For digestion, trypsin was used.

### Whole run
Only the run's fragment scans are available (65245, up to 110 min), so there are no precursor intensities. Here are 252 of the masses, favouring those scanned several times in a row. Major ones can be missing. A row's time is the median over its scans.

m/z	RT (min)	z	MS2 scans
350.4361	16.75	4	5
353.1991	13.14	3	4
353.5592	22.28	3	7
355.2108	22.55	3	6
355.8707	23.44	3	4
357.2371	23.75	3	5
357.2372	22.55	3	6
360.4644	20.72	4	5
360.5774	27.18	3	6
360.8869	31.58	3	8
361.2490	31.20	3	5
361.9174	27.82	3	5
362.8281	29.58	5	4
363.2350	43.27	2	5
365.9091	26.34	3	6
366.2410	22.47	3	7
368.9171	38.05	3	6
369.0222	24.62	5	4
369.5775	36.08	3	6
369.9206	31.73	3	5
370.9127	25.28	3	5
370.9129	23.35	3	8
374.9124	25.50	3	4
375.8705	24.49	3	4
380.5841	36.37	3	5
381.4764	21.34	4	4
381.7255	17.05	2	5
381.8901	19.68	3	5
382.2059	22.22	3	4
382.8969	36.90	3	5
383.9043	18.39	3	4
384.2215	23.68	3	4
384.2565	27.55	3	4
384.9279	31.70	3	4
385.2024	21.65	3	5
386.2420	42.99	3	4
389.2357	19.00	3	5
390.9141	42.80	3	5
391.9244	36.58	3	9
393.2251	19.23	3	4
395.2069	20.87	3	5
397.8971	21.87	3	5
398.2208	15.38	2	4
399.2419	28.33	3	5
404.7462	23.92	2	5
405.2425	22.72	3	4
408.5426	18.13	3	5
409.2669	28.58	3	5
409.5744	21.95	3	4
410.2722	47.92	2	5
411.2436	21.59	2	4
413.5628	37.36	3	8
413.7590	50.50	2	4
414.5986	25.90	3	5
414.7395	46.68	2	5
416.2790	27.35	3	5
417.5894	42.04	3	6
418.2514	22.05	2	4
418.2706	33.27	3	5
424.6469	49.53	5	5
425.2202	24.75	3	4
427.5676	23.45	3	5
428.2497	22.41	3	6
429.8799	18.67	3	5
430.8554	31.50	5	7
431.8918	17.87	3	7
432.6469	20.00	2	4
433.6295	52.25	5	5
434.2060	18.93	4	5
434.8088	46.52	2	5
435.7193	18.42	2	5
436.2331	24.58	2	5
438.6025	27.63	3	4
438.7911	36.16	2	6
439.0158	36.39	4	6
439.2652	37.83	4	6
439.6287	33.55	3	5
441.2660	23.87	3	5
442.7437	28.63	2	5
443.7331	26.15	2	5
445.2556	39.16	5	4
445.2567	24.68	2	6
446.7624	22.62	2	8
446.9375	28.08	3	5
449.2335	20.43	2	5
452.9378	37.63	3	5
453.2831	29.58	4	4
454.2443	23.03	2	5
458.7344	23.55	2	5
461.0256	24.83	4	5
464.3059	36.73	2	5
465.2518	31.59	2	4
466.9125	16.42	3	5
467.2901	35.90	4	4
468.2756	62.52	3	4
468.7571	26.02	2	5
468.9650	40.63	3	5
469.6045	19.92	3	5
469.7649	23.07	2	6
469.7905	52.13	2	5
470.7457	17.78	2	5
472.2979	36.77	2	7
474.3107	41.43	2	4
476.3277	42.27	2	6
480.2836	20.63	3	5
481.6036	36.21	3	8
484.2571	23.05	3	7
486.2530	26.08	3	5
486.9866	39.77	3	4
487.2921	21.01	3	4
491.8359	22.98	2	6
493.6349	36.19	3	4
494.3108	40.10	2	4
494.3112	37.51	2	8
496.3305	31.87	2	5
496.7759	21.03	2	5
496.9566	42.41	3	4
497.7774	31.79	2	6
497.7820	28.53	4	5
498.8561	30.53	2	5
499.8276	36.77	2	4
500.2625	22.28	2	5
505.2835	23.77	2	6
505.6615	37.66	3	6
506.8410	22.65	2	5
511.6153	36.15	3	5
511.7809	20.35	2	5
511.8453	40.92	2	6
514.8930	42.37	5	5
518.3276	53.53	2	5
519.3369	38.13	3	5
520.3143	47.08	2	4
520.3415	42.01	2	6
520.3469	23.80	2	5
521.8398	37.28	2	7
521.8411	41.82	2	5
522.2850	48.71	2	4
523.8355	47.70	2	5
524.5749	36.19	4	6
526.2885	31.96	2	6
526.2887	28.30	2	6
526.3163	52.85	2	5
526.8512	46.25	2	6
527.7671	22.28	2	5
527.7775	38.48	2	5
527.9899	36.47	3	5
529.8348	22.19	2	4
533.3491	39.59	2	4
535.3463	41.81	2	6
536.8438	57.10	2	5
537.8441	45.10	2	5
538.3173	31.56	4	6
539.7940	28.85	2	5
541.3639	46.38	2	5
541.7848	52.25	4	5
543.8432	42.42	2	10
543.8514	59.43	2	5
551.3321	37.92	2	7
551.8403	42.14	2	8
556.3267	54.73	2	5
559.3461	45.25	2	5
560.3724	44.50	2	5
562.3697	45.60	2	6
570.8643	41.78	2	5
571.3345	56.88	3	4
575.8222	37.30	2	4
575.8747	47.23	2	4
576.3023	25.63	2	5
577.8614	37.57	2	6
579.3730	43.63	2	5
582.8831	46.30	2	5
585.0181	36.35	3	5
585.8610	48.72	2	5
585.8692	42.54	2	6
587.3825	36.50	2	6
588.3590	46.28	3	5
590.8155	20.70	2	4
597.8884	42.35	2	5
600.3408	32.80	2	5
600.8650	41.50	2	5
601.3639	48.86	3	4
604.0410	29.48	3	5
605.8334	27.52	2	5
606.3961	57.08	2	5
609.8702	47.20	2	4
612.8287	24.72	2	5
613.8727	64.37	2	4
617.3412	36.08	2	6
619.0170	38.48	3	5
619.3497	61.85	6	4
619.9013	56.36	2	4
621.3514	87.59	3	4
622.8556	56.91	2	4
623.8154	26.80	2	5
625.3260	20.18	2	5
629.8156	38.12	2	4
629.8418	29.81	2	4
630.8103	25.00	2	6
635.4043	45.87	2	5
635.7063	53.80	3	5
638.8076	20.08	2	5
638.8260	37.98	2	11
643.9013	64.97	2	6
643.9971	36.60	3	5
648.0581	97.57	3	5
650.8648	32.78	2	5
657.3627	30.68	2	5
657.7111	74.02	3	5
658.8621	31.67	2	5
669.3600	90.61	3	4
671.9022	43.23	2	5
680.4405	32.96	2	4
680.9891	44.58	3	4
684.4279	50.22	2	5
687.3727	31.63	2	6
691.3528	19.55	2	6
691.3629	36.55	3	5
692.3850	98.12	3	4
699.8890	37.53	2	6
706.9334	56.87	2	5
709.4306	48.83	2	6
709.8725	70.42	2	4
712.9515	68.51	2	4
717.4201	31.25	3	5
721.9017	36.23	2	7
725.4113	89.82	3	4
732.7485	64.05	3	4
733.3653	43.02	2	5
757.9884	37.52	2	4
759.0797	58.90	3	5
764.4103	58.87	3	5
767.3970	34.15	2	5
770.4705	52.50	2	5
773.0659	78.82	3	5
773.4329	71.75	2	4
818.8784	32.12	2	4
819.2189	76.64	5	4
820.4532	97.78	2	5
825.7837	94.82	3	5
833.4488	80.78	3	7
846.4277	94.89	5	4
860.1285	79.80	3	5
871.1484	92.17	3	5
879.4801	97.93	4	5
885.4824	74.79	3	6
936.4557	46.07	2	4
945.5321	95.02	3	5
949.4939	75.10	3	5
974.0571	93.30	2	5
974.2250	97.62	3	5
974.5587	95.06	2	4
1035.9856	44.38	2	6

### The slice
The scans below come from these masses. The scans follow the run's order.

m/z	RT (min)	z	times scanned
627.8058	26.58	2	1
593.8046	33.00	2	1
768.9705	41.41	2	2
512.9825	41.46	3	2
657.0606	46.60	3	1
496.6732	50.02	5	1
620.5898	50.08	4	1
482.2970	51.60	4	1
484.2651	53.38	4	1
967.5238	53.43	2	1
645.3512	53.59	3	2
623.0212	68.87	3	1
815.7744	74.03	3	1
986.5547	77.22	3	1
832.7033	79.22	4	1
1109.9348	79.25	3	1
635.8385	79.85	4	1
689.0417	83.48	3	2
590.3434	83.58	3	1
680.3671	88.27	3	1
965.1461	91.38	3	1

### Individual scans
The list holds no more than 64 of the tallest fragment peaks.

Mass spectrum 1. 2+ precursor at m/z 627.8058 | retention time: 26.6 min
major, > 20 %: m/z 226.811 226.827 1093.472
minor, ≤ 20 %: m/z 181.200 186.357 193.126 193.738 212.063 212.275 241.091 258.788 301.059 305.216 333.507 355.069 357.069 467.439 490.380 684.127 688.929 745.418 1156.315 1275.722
Suggested sequence: unidentified

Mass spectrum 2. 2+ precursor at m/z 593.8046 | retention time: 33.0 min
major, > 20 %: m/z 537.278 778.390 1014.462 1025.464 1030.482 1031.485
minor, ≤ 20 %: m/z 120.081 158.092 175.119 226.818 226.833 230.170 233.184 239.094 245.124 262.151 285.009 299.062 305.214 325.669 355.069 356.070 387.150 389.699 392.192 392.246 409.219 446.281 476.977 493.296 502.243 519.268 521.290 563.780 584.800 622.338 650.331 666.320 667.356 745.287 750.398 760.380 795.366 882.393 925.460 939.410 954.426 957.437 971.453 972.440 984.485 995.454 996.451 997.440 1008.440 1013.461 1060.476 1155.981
Suggested sequence: (+304.21)-SEEQFSR
Match probability: 99%
Interpreted peaks: 175.119 is y1; 262.151 is y2; 409.219 is y3; 537.278 is y4; 666.320 is y5; 795.366 is y6; 392.246 is b1; 521.290 is b2; 650.331 is b3; 778.390 is b4; 925.460 is b5; 158.092 is y1-NH3; 245.124 is y2-NH3; 392.192 is y3-NH3; 519.268 is y4-H2O; 760.380 is b4-H2O; 493.296 is a2; 622.338 is a3; 750.398 is a4; 584.800 is prec-H2O++; 387.150 is internal EEQ; 120.081 is immonium F; 305.214 is tag ion

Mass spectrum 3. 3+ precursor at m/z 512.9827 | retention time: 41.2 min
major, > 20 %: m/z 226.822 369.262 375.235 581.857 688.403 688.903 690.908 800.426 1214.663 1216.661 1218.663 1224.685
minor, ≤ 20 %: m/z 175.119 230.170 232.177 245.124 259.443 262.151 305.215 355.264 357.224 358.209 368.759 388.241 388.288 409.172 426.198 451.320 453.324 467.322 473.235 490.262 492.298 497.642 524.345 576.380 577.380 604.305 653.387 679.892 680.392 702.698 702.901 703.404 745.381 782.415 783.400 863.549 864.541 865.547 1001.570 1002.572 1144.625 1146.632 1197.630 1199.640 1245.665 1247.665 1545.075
Suggested sequence: (+304.21)-K(+304.21)PVNDLSR
Match probability: 99%
Interpreted peaks: 175.119 is y1; 262.151 is y2; 375.235 is y3; 490.262 is y4; 604.305 is y5; 800.426 is y7; 369.262 is b1++; 467.322 is b3++; 524.345 is b4++; 581.857 is b5++; 245.124 is y2-NH3; 357.224 is y3-H2O; 358.209 is y3-NH3; 473.235 is y4-NH3; 782.415 is y7-H2O; 783.400 is y7-NH3; 426.198 is internal PVND; 305.215 is tag ion

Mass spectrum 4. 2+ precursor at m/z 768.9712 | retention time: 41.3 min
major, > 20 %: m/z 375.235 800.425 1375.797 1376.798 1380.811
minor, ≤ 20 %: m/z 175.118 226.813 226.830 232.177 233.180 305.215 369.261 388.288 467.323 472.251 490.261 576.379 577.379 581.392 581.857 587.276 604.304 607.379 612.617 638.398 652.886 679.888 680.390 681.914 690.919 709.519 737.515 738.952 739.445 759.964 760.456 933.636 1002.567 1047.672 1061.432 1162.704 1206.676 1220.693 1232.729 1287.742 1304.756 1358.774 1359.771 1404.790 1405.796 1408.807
The same neutral mass as scan 3, at another charge and at about the same time. Recurring here: scan 3's b5++, y1, y3, y4, y5 and y7.
Suggested sequence: (+304.21)-K(+304.21)PVNDLSR
Match probability: 99%
Interpreted peaks: 175.118 is y1; 375.235 is y3; 490.261 is y4; 604.304 is y5; 800.425 is y7; 737.515 is b1; 933.636 is b3; 1047.672 is b4; 1162.704 is b5; 581.857 is b5++; 638.398 is b6++; 681.914 is b7++; 472.251 is y4-H2O; 587.276 is y5-NH3; 709.519 is a1; 759.964 is prec-H2O++; 760.456 is prec-NH3++; 305.215 is tag ion

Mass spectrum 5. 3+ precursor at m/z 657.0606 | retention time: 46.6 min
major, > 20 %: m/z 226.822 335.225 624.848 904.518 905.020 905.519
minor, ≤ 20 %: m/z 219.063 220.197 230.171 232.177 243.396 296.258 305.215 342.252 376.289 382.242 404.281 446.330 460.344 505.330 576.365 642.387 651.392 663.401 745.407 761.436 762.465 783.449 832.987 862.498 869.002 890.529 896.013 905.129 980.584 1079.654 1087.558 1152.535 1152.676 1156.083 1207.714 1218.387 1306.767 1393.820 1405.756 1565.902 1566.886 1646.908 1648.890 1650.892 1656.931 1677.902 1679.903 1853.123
Suggested sequence: (+304.21)-VTASVQVTNTGK(+304.21)R
Match probability: 99%
Interpreted peaks: 980.584 is y6; 1079.654 is y7; 1207.714 is y8; 1306.767 is y9; 1393.820 is y10; 1565.902 is y12; 783.449 is y12++; 404.281 is b1; 505.330 is b2; 576.365 is b3; 663.401 is b4; 762.465 is b5; 890.529 is b6; 862.498 is y5-NH3; 376.289 is a1; 651.392 is prec-NH3+++; 305.215 is tag ion

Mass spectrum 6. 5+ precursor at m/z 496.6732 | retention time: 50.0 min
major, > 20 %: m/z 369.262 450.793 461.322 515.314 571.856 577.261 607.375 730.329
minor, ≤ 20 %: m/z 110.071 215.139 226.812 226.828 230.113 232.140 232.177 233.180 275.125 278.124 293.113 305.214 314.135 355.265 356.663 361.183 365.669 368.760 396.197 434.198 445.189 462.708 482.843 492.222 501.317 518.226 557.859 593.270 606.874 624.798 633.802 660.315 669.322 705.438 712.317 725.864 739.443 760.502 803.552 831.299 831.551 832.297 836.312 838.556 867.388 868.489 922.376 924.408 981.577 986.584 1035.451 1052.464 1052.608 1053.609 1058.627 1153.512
Suggested sequence: (+304.21)-K(+304.21)YELAITQGHHTMEGR
Match probability: 99%
Interpreted peaks: 232.140 is y2; 361.183 is y3; 492.222 is y4; 593.270 is y5; 730.329 is y6; 365.669 is y6++; 867.388 is y7; 434.198 is y7++; 924.408 is y8; 462.708 is y8++; 1052.464 is y9; 1153.512 is y10; 577.261 is y10++; 633.802 is y11++; 669.322 is y12++; 725.864 is y13++; 369.262 is b1++; 450.793 is b2++; 515.314 is b3++; 571.856 is b4++; 607.375 is b5++; 712.317 is y6-H2O; 356.663 is y6-H2O++; 518.226 is y9-NH3++; 624.798 is y11-H2O++; 660.315 is y12-H2O++; 705.438 is b7-H2O++; 215.139 is internal IT; 230.113 is internal TQ; 275.125 is internal HH; 293.113 is internal YE; 110.071 is immonium H; 305.214 is tag ion

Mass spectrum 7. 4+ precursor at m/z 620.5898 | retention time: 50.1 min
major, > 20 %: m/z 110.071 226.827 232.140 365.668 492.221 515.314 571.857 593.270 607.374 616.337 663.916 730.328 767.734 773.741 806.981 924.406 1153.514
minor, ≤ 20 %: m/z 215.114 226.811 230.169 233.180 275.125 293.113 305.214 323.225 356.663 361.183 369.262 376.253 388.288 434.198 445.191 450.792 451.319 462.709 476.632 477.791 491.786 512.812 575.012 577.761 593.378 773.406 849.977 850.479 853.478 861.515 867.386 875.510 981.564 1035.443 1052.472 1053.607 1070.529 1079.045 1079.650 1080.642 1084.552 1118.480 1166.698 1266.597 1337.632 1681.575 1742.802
Same neutral mass as scan 6, at another charge and at about the same time. Shared peaks include that scan's y6, y6++, y7, y7++, y8, y8++, y9 and y10.
Suggested sequence: (+304.21)-K(+304.21)YELAITQGHHTMEGR
Match probability: 99%
Interpreted peaks: 232.140 is y2; 361.183 is y3; 492.221 is y4; 593.270 is y5; 730.328 is y6; 365.668 is y6++; 867.386 is y7; 434.198 is y7++; 924.406 is y8; 462.709 is y8++; 1052.472 is y9; 1153.514 is y10; 1266.597 is y11; 1337.632 is y12; 369.262 is b1++; 450.792 is b2++; 515.314 is b3++; 571.857 is b4++; 607.374 is b5++; 663.916 is b6++; 806.981 is b9++; 875.510 is b10++; 215.114 is y2-NH3; 356.663 is y6-H2O++; 1035.443 is y9-NH3; 616.337 is prec-NH3++++; 275.125 is internal HH; 293.113 is internal YE; 110.071 is immonium H; 305.214 is tag ion

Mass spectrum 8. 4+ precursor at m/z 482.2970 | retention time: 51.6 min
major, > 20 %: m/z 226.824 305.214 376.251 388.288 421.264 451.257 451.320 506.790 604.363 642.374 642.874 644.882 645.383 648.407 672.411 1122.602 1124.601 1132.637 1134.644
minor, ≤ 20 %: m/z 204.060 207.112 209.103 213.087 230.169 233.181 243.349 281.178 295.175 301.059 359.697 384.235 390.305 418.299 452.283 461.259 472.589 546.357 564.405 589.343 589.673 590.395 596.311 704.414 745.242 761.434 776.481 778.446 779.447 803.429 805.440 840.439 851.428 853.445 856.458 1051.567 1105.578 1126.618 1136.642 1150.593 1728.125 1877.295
Suggested sequence: (+304.21)-FHEK(+304.21)PDLK(+304.21)
Match probability: 90%
Interpreted peaks: 451.320 is y1; 564.405 is y2; 776.481 is y4; 452.283 is b1; 589.343 is b2; 295.175 is b2++; 359.697 is b3++; 384.235 is b4+++; 305.214 is tag ion

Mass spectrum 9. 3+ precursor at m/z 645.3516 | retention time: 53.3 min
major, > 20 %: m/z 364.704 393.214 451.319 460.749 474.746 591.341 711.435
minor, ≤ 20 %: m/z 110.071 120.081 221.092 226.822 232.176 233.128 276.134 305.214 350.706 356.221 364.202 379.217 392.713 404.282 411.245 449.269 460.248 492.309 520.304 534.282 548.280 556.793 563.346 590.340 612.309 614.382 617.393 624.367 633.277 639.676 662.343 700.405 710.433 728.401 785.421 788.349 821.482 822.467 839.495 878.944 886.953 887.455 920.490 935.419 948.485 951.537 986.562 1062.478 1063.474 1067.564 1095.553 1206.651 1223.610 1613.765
Suggested sequence: (+304.21)-GSAAHGYFQPYK(+304.21)
Match probability: 99%
Interpreted peaks: 451.319 is y1; 614.382 is y2; 711.435 is y3; 356.221 is y3++; 839.495 is y4; 986.562 is y5; 1206.651 is y7; 449.269 is b2; 520.304 is b3; 591.341 is b4; 728.401 is b5; 364.704 is b5++; 785.421 is b6; 393.214 is b6++; 948.485 is b7; 474.746 is b7++; 1095.553 is b8; 548.280 is b8++; 1223.610 is b9; 612.309 is b9++; 821.482 is y4-H2O; 822.467 is y4-NH3; 492.309 is a3; 563.346 is a4; 700.405 is a5; 920.490 is a7; 1067.564 is a8; 639.676 is prec-NH3+++; 221.092 is internal GY; 276.134 is internal FQ; 110.071 is immonium H; 120.081 is immonium F; 305.214 is tag ion

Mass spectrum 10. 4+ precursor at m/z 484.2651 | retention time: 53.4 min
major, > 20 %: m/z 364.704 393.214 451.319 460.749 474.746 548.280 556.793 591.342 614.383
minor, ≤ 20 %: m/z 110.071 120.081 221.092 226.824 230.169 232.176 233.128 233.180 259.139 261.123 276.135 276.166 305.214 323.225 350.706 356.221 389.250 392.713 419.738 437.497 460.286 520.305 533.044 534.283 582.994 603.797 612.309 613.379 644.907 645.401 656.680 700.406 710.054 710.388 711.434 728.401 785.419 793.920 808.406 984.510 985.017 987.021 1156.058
Same neutral mass as scan 9, in a different charge state and at about the same time. The peaks in common include that scan's b6++, b7++, b8++, b9++, y1, y2, y3 and y3++.
Suggested sequence: (+304.21)-GSAAHGYFQPYK(+304.21)
Match probability: 99%
Interpreted peaks: 451.319 is y1; 614.383 is y2; 711.434 is y3; 356.221 is y3++; 520.305 is b3; 591.342 is b4; 728.401 is b5; 364.704 is b5++; 785.419 is b6; 393.214 is b6++; 474.746 is b7++; 548.280 is b8++; 612.309 is b9++; 710.388 is b5-H2O; 603.797 is b9-NH3++; 700.406 is a5; 221.092 is internal GY; 233.128 is internal PY-CO; 261.123 is internal PY; 276.135 is internal FQ; 110.071 is immonium H; 120.081 is immonium F; 305.214 is tag ion

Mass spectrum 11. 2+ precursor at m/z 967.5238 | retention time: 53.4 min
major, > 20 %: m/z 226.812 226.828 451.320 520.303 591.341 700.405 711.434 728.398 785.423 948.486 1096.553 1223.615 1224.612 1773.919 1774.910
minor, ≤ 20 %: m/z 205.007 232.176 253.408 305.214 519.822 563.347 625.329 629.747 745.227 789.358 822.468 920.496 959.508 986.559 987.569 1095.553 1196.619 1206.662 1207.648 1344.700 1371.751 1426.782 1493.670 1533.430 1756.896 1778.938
Same neutral mass as scan 9, at another charge and at about the same time. Recurring here: that scan's b5, b6, b7, b8, b9, y1, y3 and y5.
Suggested sequence: (+304.21)-GSAAHGYFQPYK(+304.21)
Match probability: 99%
Interpreted peaks: 451.320 is y1; 711.434 is y3; 986.559 is y5; 520.303 is b3; 591.341 is b4; 728.398 is b5; 785.423 is b6; 948.486 is b7; 1095.553 is b8; 1223.615 is b9; 822.468 is y4-NH3; 563.347 is a4; 700.405 is a5; 920.496 is a7; 305.214 is tag ion; 987.569 is y5 M+1

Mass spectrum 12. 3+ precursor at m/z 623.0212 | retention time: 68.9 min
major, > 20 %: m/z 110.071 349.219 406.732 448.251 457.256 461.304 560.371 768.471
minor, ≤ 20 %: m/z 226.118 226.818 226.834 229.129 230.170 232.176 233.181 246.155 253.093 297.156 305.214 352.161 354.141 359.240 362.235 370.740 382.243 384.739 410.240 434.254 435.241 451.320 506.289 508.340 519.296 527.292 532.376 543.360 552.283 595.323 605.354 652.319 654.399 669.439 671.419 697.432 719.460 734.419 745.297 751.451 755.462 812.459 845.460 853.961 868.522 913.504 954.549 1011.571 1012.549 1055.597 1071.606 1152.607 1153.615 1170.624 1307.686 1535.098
Suggested sequence: (+304.21)-GVVHDTWPQALIAR
Match probability: 99%
Interpreted peaks: 246.155 is y2; 359.240 is y3; 543.360 is y5; 671.419 is y6; 768.471 is y7; 384.739 is y7++; 954.549 is y8; 1055.597 is y9; 1170.624 is y10; 1307.686 is y11; 362.235 is b1; 461.304 is b2; 560.371 is b3; 697.432 is b4; 349.219 is b4++; 812.459 is b5; 406.732 is b5++; 913.504 is b6; 457.256 is b6++; 229.129 is y2-NH3; 751.451 is y7-NH3; 519.296 is y9-H2O++; 1152.607 is y10-H2O; 448.251 is b6-H2O++; 532.376 is a3; 669.439 is a4; 226.118 is internal PQ; 253.093 is internal HD; 297.156 is internal PQA; 352.161 is internal VHD; 354.141 is internal HDT; 410.240 is internal PQAL; 110.071 is immonium H; 305.214 is tag ion; 1153.615 is y10-H2O M+1

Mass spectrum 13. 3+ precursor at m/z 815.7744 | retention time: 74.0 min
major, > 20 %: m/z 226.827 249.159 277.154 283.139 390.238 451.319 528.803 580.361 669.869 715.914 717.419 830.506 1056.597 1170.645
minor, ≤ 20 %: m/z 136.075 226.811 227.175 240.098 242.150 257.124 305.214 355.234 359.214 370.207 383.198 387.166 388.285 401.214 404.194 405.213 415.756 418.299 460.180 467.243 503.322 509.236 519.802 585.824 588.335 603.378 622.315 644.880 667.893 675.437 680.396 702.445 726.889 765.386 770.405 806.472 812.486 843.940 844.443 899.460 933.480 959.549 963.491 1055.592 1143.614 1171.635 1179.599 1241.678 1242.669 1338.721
Suggested sequence: YLLLQQFSNPANPEIHEK(+304.21)
Match probability: 99%
Interpreted peaks: 451.319 is y1; 580.361 is y2; 717.419 is y3; 359.214 is y3++; 830.506 is y4; 415.756 is y4++; 959.549 is y5; 1056.597 is y6; 528.803 is y6++; 1170.645 is y7; 585.824 is y7++; 1241.678 is y8; 1338.721 is y9; 669.869 is y9++; 726.889 is y10++; 770.405 is y11++; 843.940 is y12++; 277.154 is b2; 390.238 is b3; 503.322 is b4; 933.480 is b16++; 812.486 is y4-H2O; 519.802 is y6-H2O++; 899.460 is y13-NH3++; 963.491 is y14-NH3++; 249.159 is a2; 227.175 is internal LL; 242.150 is internal LQ; 257.124 is internal QQ; 283.139 is internal NPA; 355.234 is internal LLQ; 370.207 is internal LQQ; 404.194 is internal QQF; 509.236 is internal EIHE; 622.315 is internal PANPEI; 136.075 is immonium Y; 305.214 is tag ion; 844.443 is y12++ M+1

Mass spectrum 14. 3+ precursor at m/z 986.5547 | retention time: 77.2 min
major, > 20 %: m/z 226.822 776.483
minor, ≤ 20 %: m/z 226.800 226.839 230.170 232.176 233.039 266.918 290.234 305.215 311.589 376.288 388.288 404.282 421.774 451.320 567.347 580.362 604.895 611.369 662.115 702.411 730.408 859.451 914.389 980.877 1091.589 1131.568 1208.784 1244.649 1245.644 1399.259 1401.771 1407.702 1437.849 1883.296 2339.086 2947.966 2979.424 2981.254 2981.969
Suggested sequence: (+304.21)-VYYENGTLYINDK(+304.21)PVEK(+304.21)
Match probability: 99%
Interpreted peaks: 451.320 is y1; 580.362 is y2; 776.483 is y4; 1208.784 is y5; 604.895 is y5++; 1437.849 is y7; 404.282 is b1; 567.347 is b2; 730.408 is b3; 859.451 is b4; 1131.568 is b7; 1244.649 is b8; 1407.702 is b9; 1091.589 is b13++; 1245.644 is b16-NH3++; 376.288 is a1; 702.411 is a3; 980.877 is prec-NH3+++; 305.215 is tag ion

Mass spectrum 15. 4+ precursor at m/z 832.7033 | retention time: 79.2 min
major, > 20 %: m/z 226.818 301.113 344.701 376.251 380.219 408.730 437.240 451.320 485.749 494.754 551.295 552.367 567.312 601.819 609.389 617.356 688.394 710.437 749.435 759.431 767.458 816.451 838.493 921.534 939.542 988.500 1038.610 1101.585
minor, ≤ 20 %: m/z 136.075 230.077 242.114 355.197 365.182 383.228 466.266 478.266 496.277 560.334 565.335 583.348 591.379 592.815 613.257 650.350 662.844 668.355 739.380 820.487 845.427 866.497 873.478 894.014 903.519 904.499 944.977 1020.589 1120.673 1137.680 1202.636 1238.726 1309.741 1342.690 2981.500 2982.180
Suggested sequence: (+304.21)-APSGAAGGDLTGTYPSPTLATVVTAGTGTK(+304.21)
Match probability: 99%
Interpreted peaks: 451.320 is y1; 552.367 is y2; 609.389 is y3; 710.437 is y4; 767.458 is y5; 838.493 is y6; 939.542 is y7; 1038.610 is y8; 1137.680 is y9; 1238.726 is y10; 376.251 is b1; 560.334 is b3; 617.356 is b4; 688.394 is b5; 759.431 is b6; 816.451 is b7; 873.478 is b8; 988.500 is b9; 1101.585 is b10; 1202.636 is b11; 591.379 is y3-H2O; 820.487 is y6-H2O; 921.534 is y7-H2O; 894.014 is y16-H2O++; 1342.690 is b13-H2O; 230.077 is internal GGD; 242.114 is internal PSG; 301.113 is internal AGGD; 383.228 is internal PTLA; 496.277 is internal PSPTL; 567.312 is internal PSPTLA; 583.348 is internal PTLATV; 136.075 is immonium Y

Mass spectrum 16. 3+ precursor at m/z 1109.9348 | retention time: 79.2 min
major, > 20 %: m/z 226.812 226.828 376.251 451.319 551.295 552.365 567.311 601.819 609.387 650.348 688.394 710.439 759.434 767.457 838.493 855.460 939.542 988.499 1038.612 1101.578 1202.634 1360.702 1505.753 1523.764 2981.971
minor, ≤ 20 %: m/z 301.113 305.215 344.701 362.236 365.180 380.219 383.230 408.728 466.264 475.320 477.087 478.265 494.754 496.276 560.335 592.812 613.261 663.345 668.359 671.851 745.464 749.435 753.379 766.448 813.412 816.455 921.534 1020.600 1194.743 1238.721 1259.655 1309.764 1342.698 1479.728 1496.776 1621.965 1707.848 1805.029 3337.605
The same neutral mass as scan 15, in a different charge state and at about the same time. The peaks in common include scan 15's y2, y3, y4, y5, y6, y7, y8 and y10.
Suggested sequence: (+304.21)-APSGAAGGDLTGTYPSPTLATVVTAGTGTK(+304.21)
Match probability: 99%
Interpreted peaks: 451.319 is y1; 552.365 is y2; 609.387 is y3; 710.439 is y4; 767.457 is y5; 838.493 is y6; 939.542 is y7; 1038.612 is y8; 1238.721 is y10; 1309.764 is y11; 1805.029 is y16; 376.251 is b1; 560.335 is b3; 688.394 is b5; 759.434 is b6; 816.455 is b7; 988.499 is b9; 1101.578 is b10; 1202.634 is b11; 1259.655 is b12; 1360.702 is b13; 1523.764 is b14; 1707.848 is b16; 921.534 is y7-H2O; 1020.600 is y8-H2O; 855.460 is b8-H2O; 1342.698 is b13-H2O; 1505.753 is b14-H2O; 301.113 is internal AGGD; 383.230 is internal PTLA; 496.276 is internal PSPTL; 567.311 is internal PSPTLA; 305.215 is tag ion

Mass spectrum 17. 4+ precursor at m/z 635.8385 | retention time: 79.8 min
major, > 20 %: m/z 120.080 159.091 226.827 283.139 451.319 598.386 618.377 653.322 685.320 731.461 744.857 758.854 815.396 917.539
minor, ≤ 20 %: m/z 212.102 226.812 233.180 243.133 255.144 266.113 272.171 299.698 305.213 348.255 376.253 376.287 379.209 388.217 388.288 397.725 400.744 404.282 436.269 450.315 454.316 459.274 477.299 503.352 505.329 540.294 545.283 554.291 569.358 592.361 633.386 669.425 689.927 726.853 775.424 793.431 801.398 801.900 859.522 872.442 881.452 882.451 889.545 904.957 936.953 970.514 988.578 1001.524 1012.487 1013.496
Suggested sequence: (+304.21)-ATYTQTHM(+15.99)DFIIEAFK(+304.21)
Match probability: 99%
Interpreted peaks: 451.319 is y1; 598.386 is y2; 299.698 is y2++; 669.425 is y3; 376.253 is b1; 477.299 is b2; 970.514 is b6; 554.291 is b7++; 685.320 is b9++; 758.854 is b10++; 815.396 is b11++; 545.283 is b7-H2O++; 348.255 is a1; 120.080 is immonium F; 305.213 is tag ion

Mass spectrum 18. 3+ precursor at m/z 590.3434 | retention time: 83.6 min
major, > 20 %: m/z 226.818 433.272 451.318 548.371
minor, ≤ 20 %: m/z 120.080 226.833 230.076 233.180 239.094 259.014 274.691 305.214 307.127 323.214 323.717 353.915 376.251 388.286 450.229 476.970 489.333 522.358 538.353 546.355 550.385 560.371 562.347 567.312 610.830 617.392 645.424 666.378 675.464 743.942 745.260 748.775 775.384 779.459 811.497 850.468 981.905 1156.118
Suggested sequence: (+304.21)-FDVIVMDPPK(+304.21)
Match probability: 99%
Interpreted peaks: 451.318 is y1; 548.371 is y2; 274.691 is y2++; 645.424 is y3; 323.214 is y3++; 567.312 is b2; 666.378 is b3; 779.459 is b4; 120.080 is immonium F; 305.214 is tag ion

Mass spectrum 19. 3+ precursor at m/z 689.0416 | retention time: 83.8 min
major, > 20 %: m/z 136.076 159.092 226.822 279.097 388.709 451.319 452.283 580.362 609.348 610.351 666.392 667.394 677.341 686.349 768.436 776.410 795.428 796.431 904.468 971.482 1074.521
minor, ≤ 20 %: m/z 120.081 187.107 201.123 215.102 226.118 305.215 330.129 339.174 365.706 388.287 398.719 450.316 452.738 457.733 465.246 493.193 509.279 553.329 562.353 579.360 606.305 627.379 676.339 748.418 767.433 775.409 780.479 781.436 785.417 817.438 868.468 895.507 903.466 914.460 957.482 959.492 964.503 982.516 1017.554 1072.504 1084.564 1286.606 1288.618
Suggested sequence: (+304.21)-MSYVEGLLSSNQ(+0.98)K(+304.21)
Match probability: 95%
Interpreted peaks: 451.319 is y1; 580.362 is y2; 781.436 is y4; 868.468 is y5; 686.349 is b3; 785.417 is b4; 914.460 is b5; 971.482 is b6; 1084.564 is b7; 562.353 is y2-H2O; 136.076 is immonium Y; 305.215 is tag ion

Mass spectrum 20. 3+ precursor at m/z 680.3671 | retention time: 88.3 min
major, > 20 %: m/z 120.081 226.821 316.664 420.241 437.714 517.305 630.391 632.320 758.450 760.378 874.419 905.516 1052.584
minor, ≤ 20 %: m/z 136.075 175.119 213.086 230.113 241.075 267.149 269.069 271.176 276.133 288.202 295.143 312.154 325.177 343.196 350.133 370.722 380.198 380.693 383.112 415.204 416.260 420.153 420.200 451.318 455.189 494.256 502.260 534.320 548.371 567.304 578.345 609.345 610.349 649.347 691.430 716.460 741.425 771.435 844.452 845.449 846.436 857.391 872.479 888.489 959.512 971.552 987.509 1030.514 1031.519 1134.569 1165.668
Suggested sequence: (+304.21)-DPDQNLFFQITQLR
Match probability: 99%
Interpreted peaks: 175.119 is y1; 288.202 is y2; 416.260 is y3; 517.305 is y4; 630.391 is y5; 758.450 is y6; 905.516 is y7; 1052.584 is y8; 1165.668 is y9; 420.241 is b1; 632.320 is b3; 760.378 is b4; 874.419 is b5; 987.509 is b6; 1134.569 is b7; 271.176 is y2-NH3; 741.425 is y6-NH3; 370.722 is y6-H2O++; 888.489 is y7-NH3; 857.391 is b5-NH3; 959.512 is a6; 213.086 is internal PD; 230.113 is internal TQ; 267.149 is internal FF-CO; 276.133 is internal FQ; 295.143 is internal FF; 343.196 is internal QIT; 455.189 is internal PDQN; 120.081 is immonium F

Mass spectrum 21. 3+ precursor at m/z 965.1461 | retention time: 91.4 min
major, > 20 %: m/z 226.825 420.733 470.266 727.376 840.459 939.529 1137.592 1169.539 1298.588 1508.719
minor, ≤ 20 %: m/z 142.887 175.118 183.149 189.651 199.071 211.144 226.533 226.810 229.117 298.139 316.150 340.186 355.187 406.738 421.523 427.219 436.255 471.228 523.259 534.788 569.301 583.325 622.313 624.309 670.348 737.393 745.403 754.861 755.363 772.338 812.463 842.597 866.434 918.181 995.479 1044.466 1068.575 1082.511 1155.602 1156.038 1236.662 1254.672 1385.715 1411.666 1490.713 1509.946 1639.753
Suggested sequence: (+304.21)-MFSGIVESVMPIESSEELTNAYR
Match probability: 99%
Interpreted peaks: 175.118 is y1; 523.259 is y4; 624.309 is y5; 737.393 is y6; 866.434 is y7; 995.479 is y8; 1082.511 is y9; 1169.539 is y10; 1298.588 is y11; 1411.666 is y12; 1508.719 is y13; 754.861 is y13++; 1639.753 is y14; 436.255 is b1; 583.325 is b2; 670.348 is b3; 727.376 is b4; 840.459 is b5; 939.529 is b6; 1068.575 is b7; 1155.602 is b8; 1254.672 is b9; 1385.715 is b10; 1490.713 is y13-H2O; 1137.592 is b8-H2O; 1236.662 is b9-H2O; 812.463 is a5; 183.149 is internal PI-CO; 211.144 is internal PI; 229.117 is internal VE; 298.139 is internal VES-H2O; 316.150 is internal VES; 340.186 is internal PIE; 427.219 is internal PIES; 471.228 is internal MPIE; 755.363 is y13++ M+1

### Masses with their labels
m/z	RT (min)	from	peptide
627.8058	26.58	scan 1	not assigned
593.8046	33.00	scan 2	(+304.21)-SEEQFSR
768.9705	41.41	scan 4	(+304.21)-K(+304.21)PVNDLSR
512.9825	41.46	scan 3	(+304.21)-K(+304.21)PVNDLSR
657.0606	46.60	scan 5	(+304.21)-VTASVQVTNTGK(+304.21)R
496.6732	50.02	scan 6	(+304.21)-K(+304.21)YELAITQGHHTMEGR
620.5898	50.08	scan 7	(+304.21)-K(+304.21)YELAITQGHHTMEGR
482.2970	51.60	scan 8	(+304.21)-FHEK(+304.21)PDLK(+304.21)
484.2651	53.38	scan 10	(+304.21)-GSAAHGYFQPYK(+304.21)
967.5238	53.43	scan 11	(+304.21)-GSAAHGYFQPYK(+304.21)
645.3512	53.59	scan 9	(+304.21)-GSAAHGYFQPYK(+304.21)
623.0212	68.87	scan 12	(+304.21)-GVVHDTWPQALIAR
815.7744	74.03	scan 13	YLLLQQFSNPANPEIHEK(+304.21)
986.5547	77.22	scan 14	(+304.21)-VYYENGTLYINDK(+304.21)PVEK(+304.21)
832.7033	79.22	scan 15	(+304.21)-APSGAAGGDLTGTYPSPTLATVVTAGTGTK(+304.21)
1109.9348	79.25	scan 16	(+304.21)-APSGAAGGDLTGTYPSPTLATVVTAGTGTK(+304.21)
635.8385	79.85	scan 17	(+304.21)-ATYTQTHM(+15.99)DFIIEAFK(+304.21)
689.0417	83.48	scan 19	(+304.21)-MSYVEGLLSSNQ(+0.98)K(+304.21)
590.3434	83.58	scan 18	(+304.21)-FDVIVMDPPK(+304.21)
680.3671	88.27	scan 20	(+304.21)-DPDQNLFFQITQLR
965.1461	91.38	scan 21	(+304.21)-MFSGIVESVMPIESSEELTNAYR